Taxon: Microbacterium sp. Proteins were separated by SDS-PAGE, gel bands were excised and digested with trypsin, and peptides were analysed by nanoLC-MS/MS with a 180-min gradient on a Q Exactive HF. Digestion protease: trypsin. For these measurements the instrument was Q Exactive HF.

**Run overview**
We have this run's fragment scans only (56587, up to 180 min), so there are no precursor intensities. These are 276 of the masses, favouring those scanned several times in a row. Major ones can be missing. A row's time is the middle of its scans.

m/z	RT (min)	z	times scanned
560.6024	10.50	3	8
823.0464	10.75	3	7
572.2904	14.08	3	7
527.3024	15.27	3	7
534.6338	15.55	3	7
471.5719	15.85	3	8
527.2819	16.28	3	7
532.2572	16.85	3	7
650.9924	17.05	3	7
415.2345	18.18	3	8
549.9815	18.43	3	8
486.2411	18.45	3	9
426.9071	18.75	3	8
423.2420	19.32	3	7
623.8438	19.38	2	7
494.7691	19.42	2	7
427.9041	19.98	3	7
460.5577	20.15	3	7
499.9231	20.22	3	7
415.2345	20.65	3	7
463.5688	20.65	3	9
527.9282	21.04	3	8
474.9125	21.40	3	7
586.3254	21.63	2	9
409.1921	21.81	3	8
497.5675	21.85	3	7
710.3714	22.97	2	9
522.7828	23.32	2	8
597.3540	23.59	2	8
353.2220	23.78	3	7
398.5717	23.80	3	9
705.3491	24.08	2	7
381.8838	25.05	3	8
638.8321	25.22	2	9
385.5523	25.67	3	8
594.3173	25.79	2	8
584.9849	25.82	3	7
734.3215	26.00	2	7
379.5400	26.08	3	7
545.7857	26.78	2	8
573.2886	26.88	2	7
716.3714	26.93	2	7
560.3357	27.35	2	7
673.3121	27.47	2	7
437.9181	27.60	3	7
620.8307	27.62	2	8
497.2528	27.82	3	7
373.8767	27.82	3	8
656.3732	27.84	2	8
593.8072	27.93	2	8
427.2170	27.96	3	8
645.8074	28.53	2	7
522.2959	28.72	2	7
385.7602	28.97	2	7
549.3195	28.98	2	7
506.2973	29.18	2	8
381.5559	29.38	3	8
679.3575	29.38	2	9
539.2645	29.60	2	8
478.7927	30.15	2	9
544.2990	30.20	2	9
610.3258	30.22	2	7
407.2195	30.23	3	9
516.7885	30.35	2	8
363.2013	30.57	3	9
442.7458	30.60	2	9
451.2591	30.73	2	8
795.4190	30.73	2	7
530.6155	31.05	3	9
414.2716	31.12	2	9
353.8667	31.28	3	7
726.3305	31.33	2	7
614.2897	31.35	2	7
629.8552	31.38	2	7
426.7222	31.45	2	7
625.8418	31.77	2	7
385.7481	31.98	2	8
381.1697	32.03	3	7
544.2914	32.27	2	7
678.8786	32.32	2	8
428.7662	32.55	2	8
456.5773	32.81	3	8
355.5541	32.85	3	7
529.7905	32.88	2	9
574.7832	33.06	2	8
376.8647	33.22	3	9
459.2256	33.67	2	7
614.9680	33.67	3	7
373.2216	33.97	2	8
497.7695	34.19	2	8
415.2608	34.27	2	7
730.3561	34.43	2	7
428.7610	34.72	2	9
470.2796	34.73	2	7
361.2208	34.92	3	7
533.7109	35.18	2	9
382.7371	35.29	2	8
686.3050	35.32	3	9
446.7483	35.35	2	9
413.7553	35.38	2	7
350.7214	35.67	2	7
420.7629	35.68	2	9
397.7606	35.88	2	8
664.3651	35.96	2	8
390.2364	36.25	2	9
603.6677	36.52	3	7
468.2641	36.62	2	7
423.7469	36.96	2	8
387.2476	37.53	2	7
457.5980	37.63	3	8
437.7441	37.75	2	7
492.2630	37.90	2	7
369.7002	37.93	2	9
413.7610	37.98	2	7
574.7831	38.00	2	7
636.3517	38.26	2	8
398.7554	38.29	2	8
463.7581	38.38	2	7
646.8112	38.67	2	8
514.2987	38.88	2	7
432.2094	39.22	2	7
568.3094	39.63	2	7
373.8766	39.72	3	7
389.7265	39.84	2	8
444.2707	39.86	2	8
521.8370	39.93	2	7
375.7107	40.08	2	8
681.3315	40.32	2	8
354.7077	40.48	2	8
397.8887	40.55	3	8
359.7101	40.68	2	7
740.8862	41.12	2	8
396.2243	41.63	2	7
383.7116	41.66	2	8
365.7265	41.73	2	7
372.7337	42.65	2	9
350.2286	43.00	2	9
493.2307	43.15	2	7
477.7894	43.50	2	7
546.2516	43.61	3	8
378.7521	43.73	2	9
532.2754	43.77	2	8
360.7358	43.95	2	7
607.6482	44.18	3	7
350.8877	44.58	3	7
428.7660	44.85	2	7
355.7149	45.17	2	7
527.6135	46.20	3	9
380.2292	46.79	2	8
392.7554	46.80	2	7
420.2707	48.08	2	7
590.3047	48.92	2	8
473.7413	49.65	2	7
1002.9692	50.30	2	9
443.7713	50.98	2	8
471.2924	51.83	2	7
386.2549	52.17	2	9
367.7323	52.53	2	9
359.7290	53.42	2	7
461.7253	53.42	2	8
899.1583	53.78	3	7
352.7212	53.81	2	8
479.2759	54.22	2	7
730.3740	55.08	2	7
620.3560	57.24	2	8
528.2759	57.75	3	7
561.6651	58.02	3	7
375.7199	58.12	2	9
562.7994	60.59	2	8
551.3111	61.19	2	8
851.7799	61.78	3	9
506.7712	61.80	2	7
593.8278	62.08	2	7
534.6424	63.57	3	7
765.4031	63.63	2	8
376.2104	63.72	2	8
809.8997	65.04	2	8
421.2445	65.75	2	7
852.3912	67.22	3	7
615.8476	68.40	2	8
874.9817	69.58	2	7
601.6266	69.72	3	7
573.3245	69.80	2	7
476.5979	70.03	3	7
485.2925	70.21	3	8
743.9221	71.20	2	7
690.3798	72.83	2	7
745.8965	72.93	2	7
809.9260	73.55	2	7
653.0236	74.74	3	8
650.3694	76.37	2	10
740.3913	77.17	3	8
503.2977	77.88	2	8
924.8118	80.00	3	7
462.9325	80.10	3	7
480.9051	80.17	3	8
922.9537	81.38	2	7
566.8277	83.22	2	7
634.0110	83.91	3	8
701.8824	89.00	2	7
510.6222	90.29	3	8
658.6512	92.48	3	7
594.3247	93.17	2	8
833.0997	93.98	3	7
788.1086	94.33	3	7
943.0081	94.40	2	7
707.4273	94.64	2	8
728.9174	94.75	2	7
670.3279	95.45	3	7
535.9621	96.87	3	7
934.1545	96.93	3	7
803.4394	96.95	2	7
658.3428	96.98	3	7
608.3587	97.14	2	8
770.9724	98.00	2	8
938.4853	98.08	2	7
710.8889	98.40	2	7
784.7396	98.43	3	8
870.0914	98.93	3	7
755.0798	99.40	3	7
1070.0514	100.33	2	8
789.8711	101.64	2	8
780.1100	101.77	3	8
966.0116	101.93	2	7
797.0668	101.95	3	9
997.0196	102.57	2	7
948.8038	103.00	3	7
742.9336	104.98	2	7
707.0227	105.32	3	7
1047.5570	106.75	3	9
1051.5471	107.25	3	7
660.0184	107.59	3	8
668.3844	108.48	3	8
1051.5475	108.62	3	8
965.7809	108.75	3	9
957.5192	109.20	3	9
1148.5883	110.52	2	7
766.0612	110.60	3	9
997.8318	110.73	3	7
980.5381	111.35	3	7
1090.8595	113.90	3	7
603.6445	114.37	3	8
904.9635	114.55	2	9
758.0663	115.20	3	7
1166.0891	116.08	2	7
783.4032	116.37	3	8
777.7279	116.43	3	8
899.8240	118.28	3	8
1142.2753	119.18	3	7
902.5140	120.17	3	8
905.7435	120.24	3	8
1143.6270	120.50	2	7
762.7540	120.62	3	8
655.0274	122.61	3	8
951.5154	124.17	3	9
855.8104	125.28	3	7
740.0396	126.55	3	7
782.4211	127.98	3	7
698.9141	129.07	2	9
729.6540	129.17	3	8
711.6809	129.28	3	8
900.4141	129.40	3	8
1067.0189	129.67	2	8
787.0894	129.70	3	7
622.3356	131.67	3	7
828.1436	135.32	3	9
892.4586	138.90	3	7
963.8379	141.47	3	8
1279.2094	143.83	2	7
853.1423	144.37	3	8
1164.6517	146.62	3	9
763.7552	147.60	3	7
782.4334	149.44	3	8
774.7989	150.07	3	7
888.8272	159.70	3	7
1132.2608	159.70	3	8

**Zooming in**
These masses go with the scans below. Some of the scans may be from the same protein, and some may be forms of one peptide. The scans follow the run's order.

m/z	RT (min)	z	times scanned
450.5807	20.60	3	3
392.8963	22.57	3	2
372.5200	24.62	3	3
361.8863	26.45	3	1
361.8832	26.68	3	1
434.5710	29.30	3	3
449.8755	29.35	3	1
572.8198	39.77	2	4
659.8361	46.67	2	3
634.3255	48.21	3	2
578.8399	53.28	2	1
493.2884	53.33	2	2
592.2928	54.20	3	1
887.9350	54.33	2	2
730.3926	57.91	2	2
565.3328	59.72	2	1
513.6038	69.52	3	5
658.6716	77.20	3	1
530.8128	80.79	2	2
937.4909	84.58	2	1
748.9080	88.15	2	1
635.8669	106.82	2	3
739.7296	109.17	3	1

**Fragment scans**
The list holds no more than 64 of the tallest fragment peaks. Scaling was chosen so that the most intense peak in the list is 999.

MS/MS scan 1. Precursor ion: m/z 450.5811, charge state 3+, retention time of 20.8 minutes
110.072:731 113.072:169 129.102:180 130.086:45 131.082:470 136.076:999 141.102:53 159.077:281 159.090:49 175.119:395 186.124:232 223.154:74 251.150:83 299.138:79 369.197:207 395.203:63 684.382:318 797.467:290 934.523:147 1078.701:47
Interpretation: ASSGIHLTTLGHR
How sure: 0.99
From: Helix-turn-helix domain-containing protein (NMQ05_12465, A0ACD4B2Q4, Microbacterium maritypicum)
Identified fragments: 110.07 is imm. H, 131.08 is a2, 159.08 is b2, 175.12 is y1, 223.15 is internal IH-CO, 251.15 is internal IH, 369.20 is y3, 395.20 is internal SGIH, 684.38 is y6, 797.47 is y7, 934.52 is y8

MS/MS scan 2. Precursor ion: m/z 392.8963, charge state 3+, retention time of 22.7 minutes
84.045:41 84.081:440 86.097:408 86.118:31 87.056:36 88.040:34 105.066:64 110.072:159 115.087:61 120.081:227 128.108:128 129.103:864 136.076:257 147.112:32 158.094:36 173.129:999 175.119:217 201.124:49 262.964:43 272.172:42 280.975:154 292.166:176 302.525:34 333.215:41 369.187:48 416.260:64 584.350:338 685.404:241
Interpretation: SIYKTPAQLR
How sure: 0.99
From: Type I methionyl aminopeptidase (map, A0ACD4B3R9, Microbacterium maritypicum)
Identified fragments: 84.05 is imm. Q-NH3, 84.08 is imm. K-NH3, 86.10 is imm. L/I, 136.08 is imm. Y, 158.09 is y1-NH3, 173.13 is a2, 175.12 is y1, 201.12 is b2, 292.17 is internal YK, 416.26 is y3, 584.35 is y5, 685.40 is y6

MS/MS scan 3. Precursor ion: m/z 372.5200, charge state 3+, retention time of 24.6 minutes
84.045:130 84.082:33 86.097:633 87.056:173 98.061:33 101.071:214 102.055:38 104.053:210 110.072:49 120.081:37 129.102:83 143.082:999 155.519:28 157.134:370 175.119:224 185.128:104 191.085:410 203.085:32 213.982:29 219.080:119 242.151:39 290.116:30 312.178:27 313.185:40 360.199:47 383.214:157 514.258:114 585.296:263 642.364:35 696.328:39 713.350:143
Interpretation: SMALQAMAHR
How sure: 0.99
From: Helix-turn-helix domain-containing protein (NMQ05_12465, A0ACD4B2Q4, Microbacterium maritypicum)
Identified fragments: 84.05 is imm. Q-NH3, 86.10 is imm. L/I, 101.07 is imm. Q, 104.05 is imm. M, 110.07 is imm. H, 157.13 is internal AL-CO, 175.12 is y1, 185.13 is internal AL, 191.09 is a2, 203.09 is internal MA, 219.08 is b2, 242.15 is internal LQ, 290.12 is b3, 312.18 is y2, 313.19 is internal ALQ, 383.21 is y3, 514.26 is y4, 585.30 is y5, 696.33 is y6-NH3, 713.35 is y6

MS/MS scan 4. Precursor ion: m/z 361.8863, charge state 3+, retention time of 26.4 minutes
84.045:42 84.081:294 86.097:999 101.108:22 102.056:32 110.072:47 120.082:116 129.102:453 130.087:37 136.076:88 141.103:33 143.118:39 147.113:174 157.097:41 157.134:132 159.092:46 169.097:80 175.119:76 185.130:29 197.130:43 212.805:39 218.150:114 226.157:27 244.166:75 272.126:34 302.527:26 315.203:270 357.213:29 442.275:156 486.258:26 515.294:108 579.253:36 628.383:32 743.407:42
Interpretation: KLDELAVPAK
How sure: 0.99
Identified fragments: 84.05 is imm. E-H2O, 84.08 is imm. K-NH3, 86.10 is imm. L/I, 101.11 is a1, 102.06 is imm. E, 129.10 is y1-H2O, 130.09 is y1-NH3, 141.10 is internal PA-CO, 147.11 is y1, 157.13 is internal LA-CO, 169.10 is internal PA, 185.13 is internal LA, 197.13 is internal VP, 218.15 is y2, 315.20 is y3, 357.21 is b3, 486.26 is b4

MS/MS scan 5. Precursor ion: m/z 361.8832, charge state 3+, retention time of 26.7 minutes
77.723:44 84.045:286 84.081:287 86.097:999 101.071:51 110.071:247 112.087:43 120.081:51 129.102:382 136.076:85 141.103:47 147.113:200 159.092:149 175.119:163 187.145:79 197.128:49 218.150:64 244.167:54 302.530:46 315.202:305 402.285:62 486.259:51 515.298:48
Same precursor as scan 4 and at about the same time. The peaks in common include that scan's b4, y1, y2 and y3.
Interpretation: KLDELAVPAK
How sure: 0.90
Identified fragments: 84.05 is imm. E-H2O, 84.08 is imm. K-NH3, 86.10 is imm. L/I, 129.10 is y1-H2O, 147.11 is y1, 197.13 is internal VP, 218.15 is y2, 315.20 is y3, 486.26 is b4

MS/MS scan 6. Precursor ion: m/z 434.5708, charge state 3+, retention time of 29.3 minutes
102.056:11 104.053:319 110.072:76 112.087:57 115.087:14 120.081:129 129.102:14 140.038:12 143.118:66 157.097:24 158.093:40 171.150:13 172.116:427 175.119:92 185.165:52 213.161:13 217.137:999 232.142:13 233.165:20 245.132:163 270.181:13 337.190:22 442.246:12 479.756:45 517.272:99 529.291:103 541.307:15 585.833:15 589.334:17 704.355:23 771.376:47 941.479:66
Interpretation: MIVGLDRPTSGR
How sure: 0.99
From: ABC transporter ATP-binding protein (NMQ05_13590, A0ACD4B3V4, Microbacterium maritypicum)
Identified fragments: 104.05 is imm. M, 112.09 is imm. R-NH3, 129.10 is internal VG-CO, 157.10 is internal VG, 158.09 is y1-NH3, 175.12 is y1, 185.17 is internal IV-CO, 213.16 is internal IV, 217.14 is a2, 232.14 is y2, 245.13 is b2, 270.18 is internal IVG, 337.19 is y6²⁺, 479.76 is y9²⁺, 517.27 is y5, 529.29 is y10²⁺, 585.83 is y11²⁺, 771.38 is y7-NH3, 941.48 is y9-NH3

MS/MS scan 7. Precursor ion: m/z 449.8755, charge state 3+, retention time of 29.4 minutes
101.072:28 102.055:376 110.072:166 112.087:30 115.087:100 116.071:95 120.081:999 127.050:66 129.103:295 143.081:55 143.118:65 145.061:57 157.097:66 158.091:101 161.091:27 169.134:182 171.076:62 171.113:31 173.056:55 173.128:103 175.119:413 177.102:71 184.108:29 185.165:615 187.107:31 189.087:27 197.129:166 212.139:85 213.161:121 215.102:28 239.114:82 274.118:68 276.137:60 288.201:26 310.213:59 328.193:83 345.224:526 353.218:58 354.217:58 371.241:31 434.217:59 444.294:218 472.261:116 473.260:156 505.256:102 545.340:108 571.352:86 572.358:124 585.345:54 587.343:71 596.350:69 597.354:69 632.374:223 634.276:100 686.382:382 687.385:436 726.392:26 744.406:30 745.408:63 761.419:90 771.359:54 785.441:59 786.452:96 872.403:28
Interpretation: DGFGVTHEAAGMR
How sure: 0.99
From: Helix-turn-helix domain-containing protein (NMQ05_12465, A0ACD4B2Q4, Microbacterium maritypicum)
Identified fragments: 102.06 is imm. E, 110.07 is imm. H, 112.09 is imm. R-NH3, 120.08 is imm. F, 145.06 is a2, 158.09 is y1-NH3, 173.06 is b2, 175.12 is y1, 434.22 is y4, 505.26 is y5, 771.36 is y7, 872.40 is y8
Probably co-isolated: M[+15.9949]KPVIESTVGIR/3 at m/z 449.26, with 276.14 is b2, 288.20 is y2, 345.22 is y3, 444.29 is y4, 472.26 is b4, 545.34 is y5, 585.35 is b5, 632.37 is y6, 761.42 is y7

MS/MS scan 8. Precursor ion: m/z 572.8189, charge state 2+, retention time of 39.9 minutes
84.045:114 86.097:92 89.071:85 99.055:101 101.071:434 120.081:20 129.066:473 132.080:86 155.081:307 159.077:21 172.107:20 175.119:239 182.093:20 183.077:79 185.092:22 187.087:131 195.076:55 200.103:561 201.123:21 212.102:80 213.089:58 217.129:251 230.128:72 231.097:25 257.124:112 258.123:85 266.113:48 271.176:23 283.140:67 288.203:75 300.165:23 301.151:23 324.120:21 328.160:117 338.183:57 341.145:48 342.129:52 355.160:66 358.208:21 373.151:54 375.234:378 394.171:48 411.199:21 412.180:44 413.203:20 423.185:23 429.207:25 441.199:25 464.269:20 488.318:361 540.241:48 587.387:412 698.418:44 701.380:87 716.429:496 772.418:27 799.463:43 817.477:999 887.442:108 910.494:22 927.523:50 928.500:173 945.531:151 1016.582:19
Interpretation: AGAQTEVLSIR
How sure: 0.99
Identified fragments: 84.05 is imm. E-H2O, 86.10 is imm. L/I, 101.07 is a2, 129.07 is b2, 172.11 is a3, 175.12 is y1, 182.09 is b3-H2O, 200.10 is b3, 201.12 is internal LS, 231.10 is internal TE, 257.12 is internal GAQ, 271.18 is y2-NH3, 283.14 is internal AQT-H2O, 288.20 is y2, 300.17 is a4, 301.15 is internal AQT, 328.16 is b4, 358.21 is y3-NH3, 375.23 is y3, 411.20 is b5-H2O, 412.18 is b5-NH3, 429.21 is b5, 464.27 is y8-H2O²⁺, 488.32 is y4, 540.24 is b6-H2O, 587.39 is y5, 698.42 is y6-H2O, 716.43 is y6, 799.46 is y7-H2O, 817.48 is y7, 927.52 is y8-H2O, 928.50 is y8-NH3, 945.53 is y8

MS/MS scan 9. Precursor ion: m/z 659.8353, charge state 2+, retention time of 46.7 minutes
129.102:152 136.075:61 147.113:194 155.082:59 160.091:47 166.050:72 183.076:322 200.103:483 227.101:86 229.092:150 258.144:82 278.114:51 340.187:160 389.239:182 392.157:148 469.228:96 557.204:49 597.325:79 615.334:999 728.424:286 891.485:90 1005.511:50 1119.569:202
Interpretation: AQNNYLPEIEK
How sure: 0.99
From: Helix-turn-helix domain-containing protein (NMQ05_12465, A0ACD4B2Q4, Microbacterium maritypicum)
Identified fragments: 129.10 is y1-H2O, 136.08 is imm. Y, 147.11 is y1, 183.08 is b2-NH3, 200.10 is b2, 227.10 is internal PE, 229.09 is internal NN, 258.14 is y2-H2O, 278.11 is internal NY, 340.19 is internal LPE, 389.24 is y3, 392.16 is internal NNY, 469.23 is internal PEIE, 597.33 is y5-H2O, 615.33 is y5, 728.42 is y6, 891.49 is y7, 1119.57 is y9

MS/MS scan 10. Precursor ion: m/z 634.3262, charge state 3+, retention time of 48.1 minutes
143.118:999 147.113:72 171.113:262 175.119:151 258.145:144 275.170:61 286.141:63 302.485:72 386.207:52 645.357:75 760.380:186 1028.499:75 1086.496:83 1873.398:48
Interpretation: AVDALREDGTLDELQQK
How sure: 0.90
From: Amino acid ABC transporter substrate-binding protein (DC432_12475, A0A2T7W9W0, Microbacterium testaceum)
Identified fragments: 143.12 is a2, 147.11 is y1, 171.11 is b2, 258.15 is a3, 275.17 is y2, 286.14 is b3, 386.21 is y3-NH3, 645.36 is y5, 760.38 is y6, 1028.50 is b10

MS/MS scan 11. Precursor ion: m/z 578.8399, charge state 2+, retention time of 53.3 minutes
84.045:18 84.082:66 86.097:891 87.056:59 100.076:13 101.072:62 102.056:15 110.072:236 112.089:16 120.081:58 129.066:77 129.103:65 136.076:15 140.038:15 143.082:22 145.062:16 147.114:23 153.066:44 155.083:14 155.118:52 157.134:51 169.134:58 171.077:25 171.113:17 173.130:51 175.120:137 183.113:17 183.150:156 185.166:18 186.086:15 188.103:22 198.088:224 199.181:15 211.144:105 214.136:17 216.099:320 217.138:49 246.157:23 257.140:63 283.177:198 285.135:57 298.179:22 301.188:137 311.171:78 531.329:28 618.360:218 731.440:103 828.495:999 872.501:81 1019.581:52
Interpretation: AGSLPLSSVVAR
How sure: 0.99
From: MarR family transcriptional regulator (NMQ05_15940, A0ACD4B4Q3, Microbacterium maritypicum)
Identified fragments: 86.10 is imm. L/I, 101.07 is a2, 112.09 is imm. R-NH3, 129.07 is b2, 145.06 is internal GS, 171.11 is internal VA, 175.12 is y1, 183.15 is internal LP-CO, 188.10 is a3, 198.09 is b3-H2O, 211.14 is internal LP, 216.10 is b3, 246.16 is y2, 298.18 is internal SLP, 311.17 is b4-H2O, 531.33 is y5, 618.36 is y6, 731.44 is y7, 828.50 is y8

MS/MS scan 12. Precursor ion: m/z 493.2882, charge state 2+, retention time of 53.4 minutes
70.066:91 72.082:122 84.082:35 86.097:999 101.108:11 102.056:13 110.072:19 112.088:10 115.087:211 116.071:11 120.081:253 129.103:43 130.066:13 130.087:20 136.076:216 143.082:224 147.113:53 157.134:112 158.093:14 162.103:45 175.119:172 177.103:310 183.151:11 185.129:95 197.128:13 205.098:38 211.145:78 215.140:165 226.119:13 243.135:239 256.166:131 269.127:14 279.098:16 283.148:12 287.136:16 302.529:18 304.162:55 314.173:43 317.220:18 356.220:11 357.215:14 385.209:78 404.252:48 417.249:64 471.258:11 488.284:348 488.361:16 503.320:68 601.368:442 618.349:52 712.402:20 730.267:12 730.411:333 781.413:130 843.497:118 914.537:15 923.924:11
Interpretation: AALEIALER
How sure: 0.99
From: Helix-turn-helix domain-containing protein (NMQ05_12465, A0ACD4B2Q4, Microbacterium maritypicum)
Identified fragments: 86.10 is imm. L/I, 102.06 is imm. E, 112.09 is imm. R-NH3, 115.09 is a2, 143.08 is b2, 157.13 is internal AL-CO, 158.09 is y1-NH3, 175.12 is y1, 185.13 is internal AL, 215.14 is internal LE-CO, 243.14 is internal LE, 256.17 is b3, 287.14 is y2-NH3, 304.16 is y2, 314.17 is internal ALE, 356.22 is internal LEI, 357.22 is a4, 385.21 is b4, 417.25 is y3, 471.26 is y4-NH3, 488.28 is y4, 601.37 is y5, 712.40 is y6-H2O, 730.41 is y6, 843.50 is y7, 914.54 is y8
Probably co-isolated: GFYDVSGLK/2 at m/z 493.25, with 147.11 is y1, 205.10 is b2, 317.22 is y3, 404.25 is y4, 503.32 is y5, 618.35 is y6, 781.41 is y7

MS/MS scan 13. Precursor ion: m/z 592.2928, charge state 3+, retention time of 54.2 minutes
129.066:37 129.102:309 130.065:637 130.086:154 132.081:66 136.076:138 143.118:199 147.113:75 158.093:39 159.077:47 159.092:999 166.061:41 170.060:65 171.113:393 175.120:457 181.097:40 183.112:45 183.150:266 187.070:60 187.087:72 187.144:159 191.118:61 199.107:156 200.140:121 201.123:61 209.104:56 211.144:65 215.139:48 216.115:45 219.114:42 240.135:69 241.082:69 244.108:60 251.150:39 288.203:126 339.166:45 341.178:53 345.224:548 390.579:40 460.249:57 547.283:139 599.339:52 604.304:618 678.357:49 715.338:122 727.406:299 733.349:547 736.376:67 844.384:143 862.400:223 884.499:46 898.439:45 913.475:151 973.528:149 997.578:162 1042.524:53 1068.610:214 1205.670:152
Interpretation: KLLDEAGWEEGSDGIR
How sure: 0.99
Identified fragments: 129.07 is internal AG, 143.12 is internal GI-CO, 158.09 is y1-NH3, 159.08 is internal EG-CO, 159.09 is imm. W, 171.11 is internal GI, 175.12 is y1, 187.07 is internal EG, 216.12 is internal GW-CO, 244.11 is internal GW, 288.20 is y2, 345.22 is y3, 460.25 is y4, 547.28 is y5, 599.34 is b5, 604.30 is y6, 715.34 is y7-H2O, 727.41 is b7, 733.35 is y7, 844.38 is y8-H2O, 862.40 is y8, 913.48 is b8, 1042.52 is b9

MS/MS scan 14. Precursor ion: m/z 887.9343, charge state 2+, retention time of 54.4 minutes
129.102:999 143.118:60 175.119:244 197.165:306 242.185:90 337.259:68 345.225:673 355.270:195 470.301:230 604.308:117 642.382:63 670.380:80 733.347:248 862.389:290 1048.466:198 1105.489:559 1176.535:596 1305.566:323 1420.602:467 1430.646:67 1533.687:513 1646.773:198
The same neutral mass as scan 13, at another charge and at about the same time. Shared peaks include that scan's y1, y3, y6, y7 and y8.
Interpretation: KLLDEAGWEEGSDGIR
How sure: 0.99
Identified fragments: 175.12 is y1, 242.19 is b2, 337.26 is b3-H2O, 345.23 is y3, 355.27 is b3, 470.30 is b4, 604.31 is y6, 642.38 is a6, 670.38 is b6, 733.35 is y7, 862.39 is y8, 1048.47 is y9, 1105.49 is y10, 1176.54 is y11, 1305.57 is y12, 1420.60 is y13, 1430.65 is b13, 1533.69 is y14, 1646.77 is y15

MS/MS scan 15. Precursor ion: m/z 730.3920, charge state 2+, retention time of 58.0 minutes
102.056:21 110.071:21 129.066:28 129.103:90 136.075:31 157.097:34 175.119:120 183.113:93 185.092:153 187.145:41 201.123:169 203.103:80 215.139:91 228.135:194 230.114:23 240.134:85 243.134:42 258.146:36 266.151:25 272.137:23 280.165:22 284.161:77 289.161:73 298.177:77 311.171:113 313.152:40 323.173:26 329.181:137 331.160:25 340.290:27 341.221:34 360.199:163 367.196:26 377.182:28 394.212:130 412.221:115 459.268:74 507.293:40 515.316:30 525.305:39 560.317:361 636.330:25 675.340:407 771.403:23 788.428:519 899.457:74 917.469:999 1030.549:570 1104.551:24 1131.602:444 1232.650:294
Interpretation: AGVTTLELDTVANR
How sure: 0.99
From: Type I methionyl aminopeptidase (map, A0ACD4B3R9, Microbacterium maritypicum)
Identified fragments: 102.06 is imm. E, 129.07 is b2, 129.10 is internal GV-CO, 157.10 is internal GV, 175.12 is y1, 183.11 is internal VT-H2O, 185.09 is internal TT-H2O, 187.15 is internal TL-CO, 201.12 is internal VT, 203.10 is internal TT, 215.14 is internal TL, 228.14 is b3, 240.13 is internal GVT-H2O, 243.13 is internal LE, 258.15 is internal GVT, 272.14 is y2-NH3, 289.16 is y2, 311.17 is b4-H2O, 329.18 is b4, 360.20 is y3, 412.22 is b5-H2O, 459.27 is y4, 525.31 is b6-H2O, 560.32 is y5, 675.34 is y6, 771.40 is y7-NH3, 788.43 is y7, 899.46 is y8-H2O, 917.47 is y8, 1030.55 is y9, 1131.60 is y10, 1232.65 is y11

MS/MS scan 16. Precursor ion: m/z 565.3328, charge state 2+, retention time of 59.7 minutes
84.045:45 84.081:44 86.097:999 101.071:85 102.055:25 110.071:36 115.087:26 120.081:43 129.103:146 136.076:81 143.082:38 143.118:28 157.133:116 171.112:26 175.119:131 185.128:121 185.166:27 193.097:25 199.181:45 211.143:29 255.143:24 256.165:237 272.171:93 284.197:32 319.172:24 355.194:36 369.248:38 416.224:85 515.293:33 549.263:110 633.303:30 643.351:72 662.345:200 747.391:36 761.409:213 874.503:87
Interpretation: AALLVLTESGR
How sure: 0.99
From: MarR family transcriptional regulator (NMQ05_15940, A0ACD4B4Q3, Microbacterium maritypicum)
Identified fragments: 84.05 is imm. E-H2O, 86.10 is imm. L/I, 102.06 is imm. E, 115.09 is a2, 143.08 is b2, 175.12 is y1, 256.17 is b3, 319.17 is y3, 369.25 is b4, 549.26 is y5, 662.35 is y6, 761.41 is y7, 874.50 is y8
Probably co-isolated: IAVLKDGLLQQVGSPR/3 at m/z 565.33, with 185.13 is b2, 272.17 is y2, 284.20 is b3, 416.22 is y4, 515.29 is y5, 643.35 is y6

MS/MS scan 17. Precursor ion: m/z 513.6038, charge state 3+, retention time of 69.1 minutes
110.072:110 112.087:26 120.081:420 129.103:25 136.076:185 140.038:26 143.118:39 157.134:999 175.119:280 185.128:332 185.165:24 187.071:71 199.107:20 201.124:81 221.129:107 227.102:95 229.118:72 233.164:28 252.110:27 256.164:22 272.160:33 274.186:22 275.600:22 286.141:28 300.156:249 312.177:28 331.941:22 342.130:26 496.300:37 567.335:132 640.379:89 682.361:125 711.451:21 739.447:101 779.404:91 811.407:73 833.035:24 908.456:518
Interpretation: AIADLFPEDAALHR
How sure: 0.99
Identified fragments: 110.07 is imm. H, 112.09 is imm. R-NH3, 120.08 is imm. F, 157.13 is a2, 175.12 is y1, 185.13 is b2, 187.07 is internal AD, 199.11 is internal PE-CO, 201.12 is internal DL-CO, 227.10 is internal PE, 229.12 is internal DL, 256.16 is b3, 300.16 is internal IAD, 312.18 is y2, 342.13 is internal PED, 496.30 is y4, 567.34 is y5, 682.36 is y6, 811.41 is y7, 908.46 is y8

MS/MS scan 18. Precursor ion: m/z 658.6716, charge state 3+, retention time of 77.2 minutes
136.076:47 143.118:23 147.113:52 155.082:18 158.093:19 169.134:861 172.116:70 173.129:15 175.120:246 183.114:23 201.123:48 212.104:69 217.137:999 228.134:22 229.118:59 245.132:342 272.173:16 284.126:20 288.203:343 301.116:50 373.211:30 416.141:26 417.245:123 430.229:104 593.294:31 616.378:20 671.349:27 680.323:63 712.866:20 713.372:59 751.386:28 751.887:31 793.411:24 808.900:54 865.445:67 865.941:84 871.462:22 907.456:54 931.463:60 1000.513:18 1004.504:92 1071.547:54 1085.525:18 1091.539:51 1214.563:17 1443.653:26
Interpretation: IMLDGQDIAEVTRDELR
How sure: 0.90
From: ABC transporter ATP-binding protein/permease (NMQ05_16250, A0ACD4B4T5, Microbacterium maritypicum)
Identified fragments: 158.09 is y1-NH3, 173.13 is internal VT-CO, 175.12 is y1, 183.11 is internal VT-H2O, 201.12 is internal VT, 217.14 is a2, 229.12 is internal LD, 245.13 is b2, 288.20 is y2, 301.12 is internal DGQ, 416.14 is internal DGQD, 417.25 is y3, 671.35 is y5-NH3, 712.87 is b13-H2O²⁺, 751.39 is y13²⁺, 751.89 is y13²⁺ 13C, 808.90 is y14²⁺, 865.45 is y15²⁺, 865.94 is y15²⁺ 13C, 871.46 is y7-NH3, 1000.51 is y8-NH3, 1071.55 is y9-NH3

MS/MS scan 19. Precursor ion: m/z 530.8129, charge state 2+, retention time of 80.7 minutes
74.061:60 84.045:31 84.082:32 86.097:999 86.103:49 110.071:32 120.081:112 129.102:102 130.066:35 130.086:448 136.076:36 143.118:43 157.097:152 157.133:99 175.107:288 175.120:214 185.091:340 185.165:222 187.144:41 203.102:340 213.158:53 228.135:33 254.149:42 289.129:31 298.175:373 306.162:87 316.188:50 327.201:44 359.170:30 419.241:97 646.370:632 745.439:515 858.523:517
Interpretation: TTLVNLIMR
How sure: 0.99
From: ABC transporter ATP-binding protein/permease (NMQ05_16250, A0ACD4B4T5, Microbacterium maritypicum)
Identified fragments: 74.06 is a1, 86.10 is imm. L/I, 175.11 is a2, 175.12 is y1, 185.09 is b2-H2O, 185.17 is internal LV-CO, 203.10 is b2, 213.16 is internal LV, 228.14 is internal NL, 289.13 is y2-NH3, 298.18 is b3-H2O, 306.16 is y2, 316.19 is b3, 327.20 is internal LVN, 419.24 is y3, 646.37 is y5, 745.44 is y6, 858.52 is y7

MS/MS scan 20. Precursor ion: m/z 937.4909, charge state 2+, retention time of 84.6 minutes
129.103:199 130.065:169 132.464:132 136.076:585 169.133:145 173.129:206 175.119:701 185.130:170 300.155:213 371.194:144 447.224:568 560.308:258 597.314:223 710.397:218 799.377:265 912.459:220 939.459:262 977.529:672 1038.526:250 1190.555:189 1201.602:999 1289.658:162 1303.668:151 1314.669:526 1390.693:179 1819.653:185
Interpretation: LGFELIYVNDLPHSTR
How sure: 0.99
From: Helix-turn-helix domain-containing protein (NMQ05_12465, A0ACD4B2Q4, Microbacterium maritypicum)
Identified fragments: 136.08 is imm. Y, 175.12 is y1, 447.22 is b4, 560.31 is b5, 597.31 is y5, 710.40 is y6, 939.46 is y8, 1038.53 is y9, 1201.60 is y10, 1314.67 is y11

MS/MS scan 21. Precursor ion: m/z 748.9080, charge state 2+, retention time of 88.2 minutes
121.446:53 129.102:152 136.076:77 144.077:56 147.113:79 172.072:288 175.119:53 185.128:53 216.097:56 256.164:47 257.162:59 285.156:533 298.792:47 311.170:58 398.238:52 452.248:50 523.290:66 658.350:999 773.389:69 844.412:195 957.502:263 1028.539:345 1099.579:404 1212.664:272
Interpretation: NGLLAALADPESGLR
How sure: 0.99
Identified fragments: 144.08 is a2, 172.07 is b2, 175.12 is y1, 185.13 is internal LA, 256.16 is internal LAA, 257.16 is a3, 285.16 is b3, 398.24 is b4, 452.25 is b5-NH3, 523.29 is b6-NH3, 658.35 is y6, 773.39 is y7, 844.41 is y8, 957.50 is y9, 1028.54 is y10, 1099.58 is y11, 1212.66 is y12

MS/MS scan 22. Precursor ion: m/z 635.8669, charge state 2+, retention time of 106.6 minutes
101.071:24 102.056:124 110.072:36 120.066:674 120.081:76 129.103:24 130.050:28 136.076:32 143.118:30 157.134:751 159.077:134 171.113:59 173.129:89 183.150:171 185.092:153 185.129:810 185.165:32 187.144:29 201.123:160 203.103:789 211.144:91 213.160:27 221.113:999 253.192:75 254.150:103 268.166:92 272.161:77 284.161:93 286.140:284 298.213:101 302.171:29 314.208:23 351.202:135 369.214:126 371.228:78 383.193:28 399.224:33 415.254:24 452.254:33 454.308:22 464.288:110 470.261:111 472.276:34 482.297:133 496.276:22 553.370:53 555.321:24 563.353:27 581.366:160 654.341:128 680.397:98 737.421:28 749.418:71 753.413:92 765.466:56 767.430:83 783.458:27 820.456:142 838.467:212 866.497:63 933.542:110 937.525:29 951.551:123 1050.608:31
Interpretation: ALLGDPIGTLVTT
How sure: 0.99
Identified fragments: 102.06 is y1-H2O, 120.07 is y1, 143.12 is internal LG-CO, 157.13 is a2, 159.08 is internal GT, 171.11 is internal LG, 173.13 is internal VT-CO, 183.15 is internal PI-CO, 185.13 is b2, 185.17 is internal LV-CO, 201.12 is internal VT, 203.10 is y2-H2O, 211.14 is internal PI, 213.16 is internal LV, 221.11 is y2, 254.15 is internal IGT-H2O, 268.17 is internal PIG, 272.16 is internal IGT, 286.14 is internal LGD, 298.21 is b3, 302.17 is y3-H2O, 314.21 is internal TLV, 369.21 is internal PIGT, 371.23 is internal GTLV, 383.19 is internal LGDP, 399.22 is internal LLGD, 415.25 is y4-H2O, 452.25 is b5-H2O, 470.26 is b5, 482.30 is internal PIGTL, 581.37 is internal PIGTLV, 680.40 is b7, 737.42 is b8, 783.46 is y8-H2O, 820.46 is b9-H2O, 838.47 is b9, 933.54 is b10-H2O, 951.55 is b10

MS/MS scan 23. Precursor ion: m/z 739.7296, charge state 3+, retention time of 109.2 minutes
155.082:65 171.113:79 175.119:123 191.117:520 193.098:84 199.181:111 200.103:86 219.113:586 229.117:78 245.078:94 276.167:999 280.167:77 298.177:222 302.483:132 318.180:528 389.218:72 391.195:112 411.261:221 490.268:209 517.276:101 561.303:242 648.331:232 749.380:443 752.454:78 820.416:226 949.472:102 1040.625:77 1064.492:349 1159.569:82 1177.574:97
Interpretation: AFVAQPSILILDEATSAVDTR
How sure: 0.99
From: ABC transporter ATP-binding protein/permease (NMQ05_16250, A0ACD4B4T5, Microbacterium maritypicum)
Identified fragments: 171.11 is internal VA, 175.12 is y1, 191.12 is a2, 200.10 is internal AQ, 219.11 is b2, 229.12 is internal LD, 245.08 is internal DE, 276.17 is y2, 280.17 is internal PSI-H2O, 298.18 is internal PSI, 318.18 is b3, 389.22 is b4, 391.20 is y3, 411.26 is internal PSIL, 490.27 is y4, 517.28 is b5, 561.30 is y5, 648.33 is y6, 749.38 is y7, 820.42 is y8, 949.47 is y9, 1040.63 is b10, 1064.49 is y10, 1159.57 is y11-H2O, 1177.57 is y11

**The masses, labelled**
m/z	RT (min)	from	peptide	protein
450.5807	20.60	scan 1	ASSGIHLTTLGHR	Helix-turn-helix domain-containing protein (A0ACD4B2Q4)
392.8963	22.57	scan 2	SIYKTPAQLR	map
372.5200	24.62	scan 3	SMALQAMAHR	Helix-turn-helix domain-containing protein (A0ACD4B2Q4)
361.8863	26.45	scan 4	KLDELAVPAK	-
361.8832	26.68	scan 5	KLDELAVPAK	-
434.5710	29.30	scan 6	MIVGLDRPTSGR	ABC transporter ATP-binding protein (A0ACD4B3V4)
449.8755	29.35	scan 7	DGFGVTHEAAGMR	Helix-turn-helix domain-containing protein (A0ACD4B2Q4)
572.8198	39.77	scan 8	AGAQTEVLSIR	-
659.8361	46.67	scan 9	AQNNYLPEIEK	Helix-turn-helix domain-containing protein (A0ACD4B2Q4)
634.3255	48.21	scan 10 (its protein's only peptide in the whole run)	AVDALREDGTLDELQQK	Amino acid ABC transporter substrate-binding protein (A0A2T7W9W0) (rests on one peptide)
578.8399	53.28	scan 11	AGSLPLSSVVAR	MarR family transcriptional regulator (A0ACD4B4Q3)
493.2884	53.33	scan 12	AALEIALER	Helix-turn-helix domain-containing protein (A0ACD4B2Q4)
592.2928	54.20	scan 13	KLLDEAGWEEGSDGIR	-
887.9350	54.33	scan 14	KLLDEAGWEEGSDGIR	-
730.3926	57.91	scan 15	AGVTTLELDTVANR	map
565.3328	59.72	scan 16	AALLVLTESGR	MarR family transcriptional regulator (A0ACD4B4Q3)
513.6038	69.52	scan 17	AIADLFPEDAALHR	-
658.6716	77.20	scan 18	IMLDGQDIAEVTRDELR	ABC transporter ATP-binding protein/permease (A0ACD4B4T5)
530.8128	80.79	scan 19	TTLVNLIMR	ABC transporter ATP-binding protein/permease (A0ACD4B4T5)
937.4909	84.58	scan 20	LGFELIYVNDLPHSTR	Helix-turn-helix domain-containing protein (A0ACD4B2Q4)
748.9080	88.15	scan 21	NGLLAALADPESGLR	-
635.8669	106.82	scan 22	ALLGDPIGTLVTT	-
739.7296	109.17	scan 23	AFVAQPSILILDEATSAVDTR	ABC transporter ATP-binding protein/permease (A0ACD4B4T5)

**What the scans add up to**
- Scans 1, 3, 7, 9, 12 and 20: 6 peptides of Helix-turn-helix domain-containing protein (NMQ05_12465, A0ACD4B2Q4, Microbacterium maritypicum). These scans cover residues 2-14, 79-87, 150-160, 188-203, 228-237 and 291-303 of its 480 residues.
- Scans 2 and 15: 2 peptides of Type I methionyl aminopeptidase (map, A0ACD4B3R9, Microbacterium maritypicum). These scans cover residues 5-14 and 36-49 of its 283 residues.
- Scans 11 and 16: 2 peptides of MarR family transcriptional regulator (NMQ05_15940, A0ACD4B4Q3, Microbacterium maritypicum). These scans cover residues 73-84 and 116-126 of its 178 residues.
- Scans 18, 19 and 23: 3 peptides of ABC transporter ATP-binding protein/permease (NMQ05_16250, A0ACD4B4T5, Microbacterium maritypicum). These scans cover residues 486-494, 503-519 and 596-616 of its 753 residues.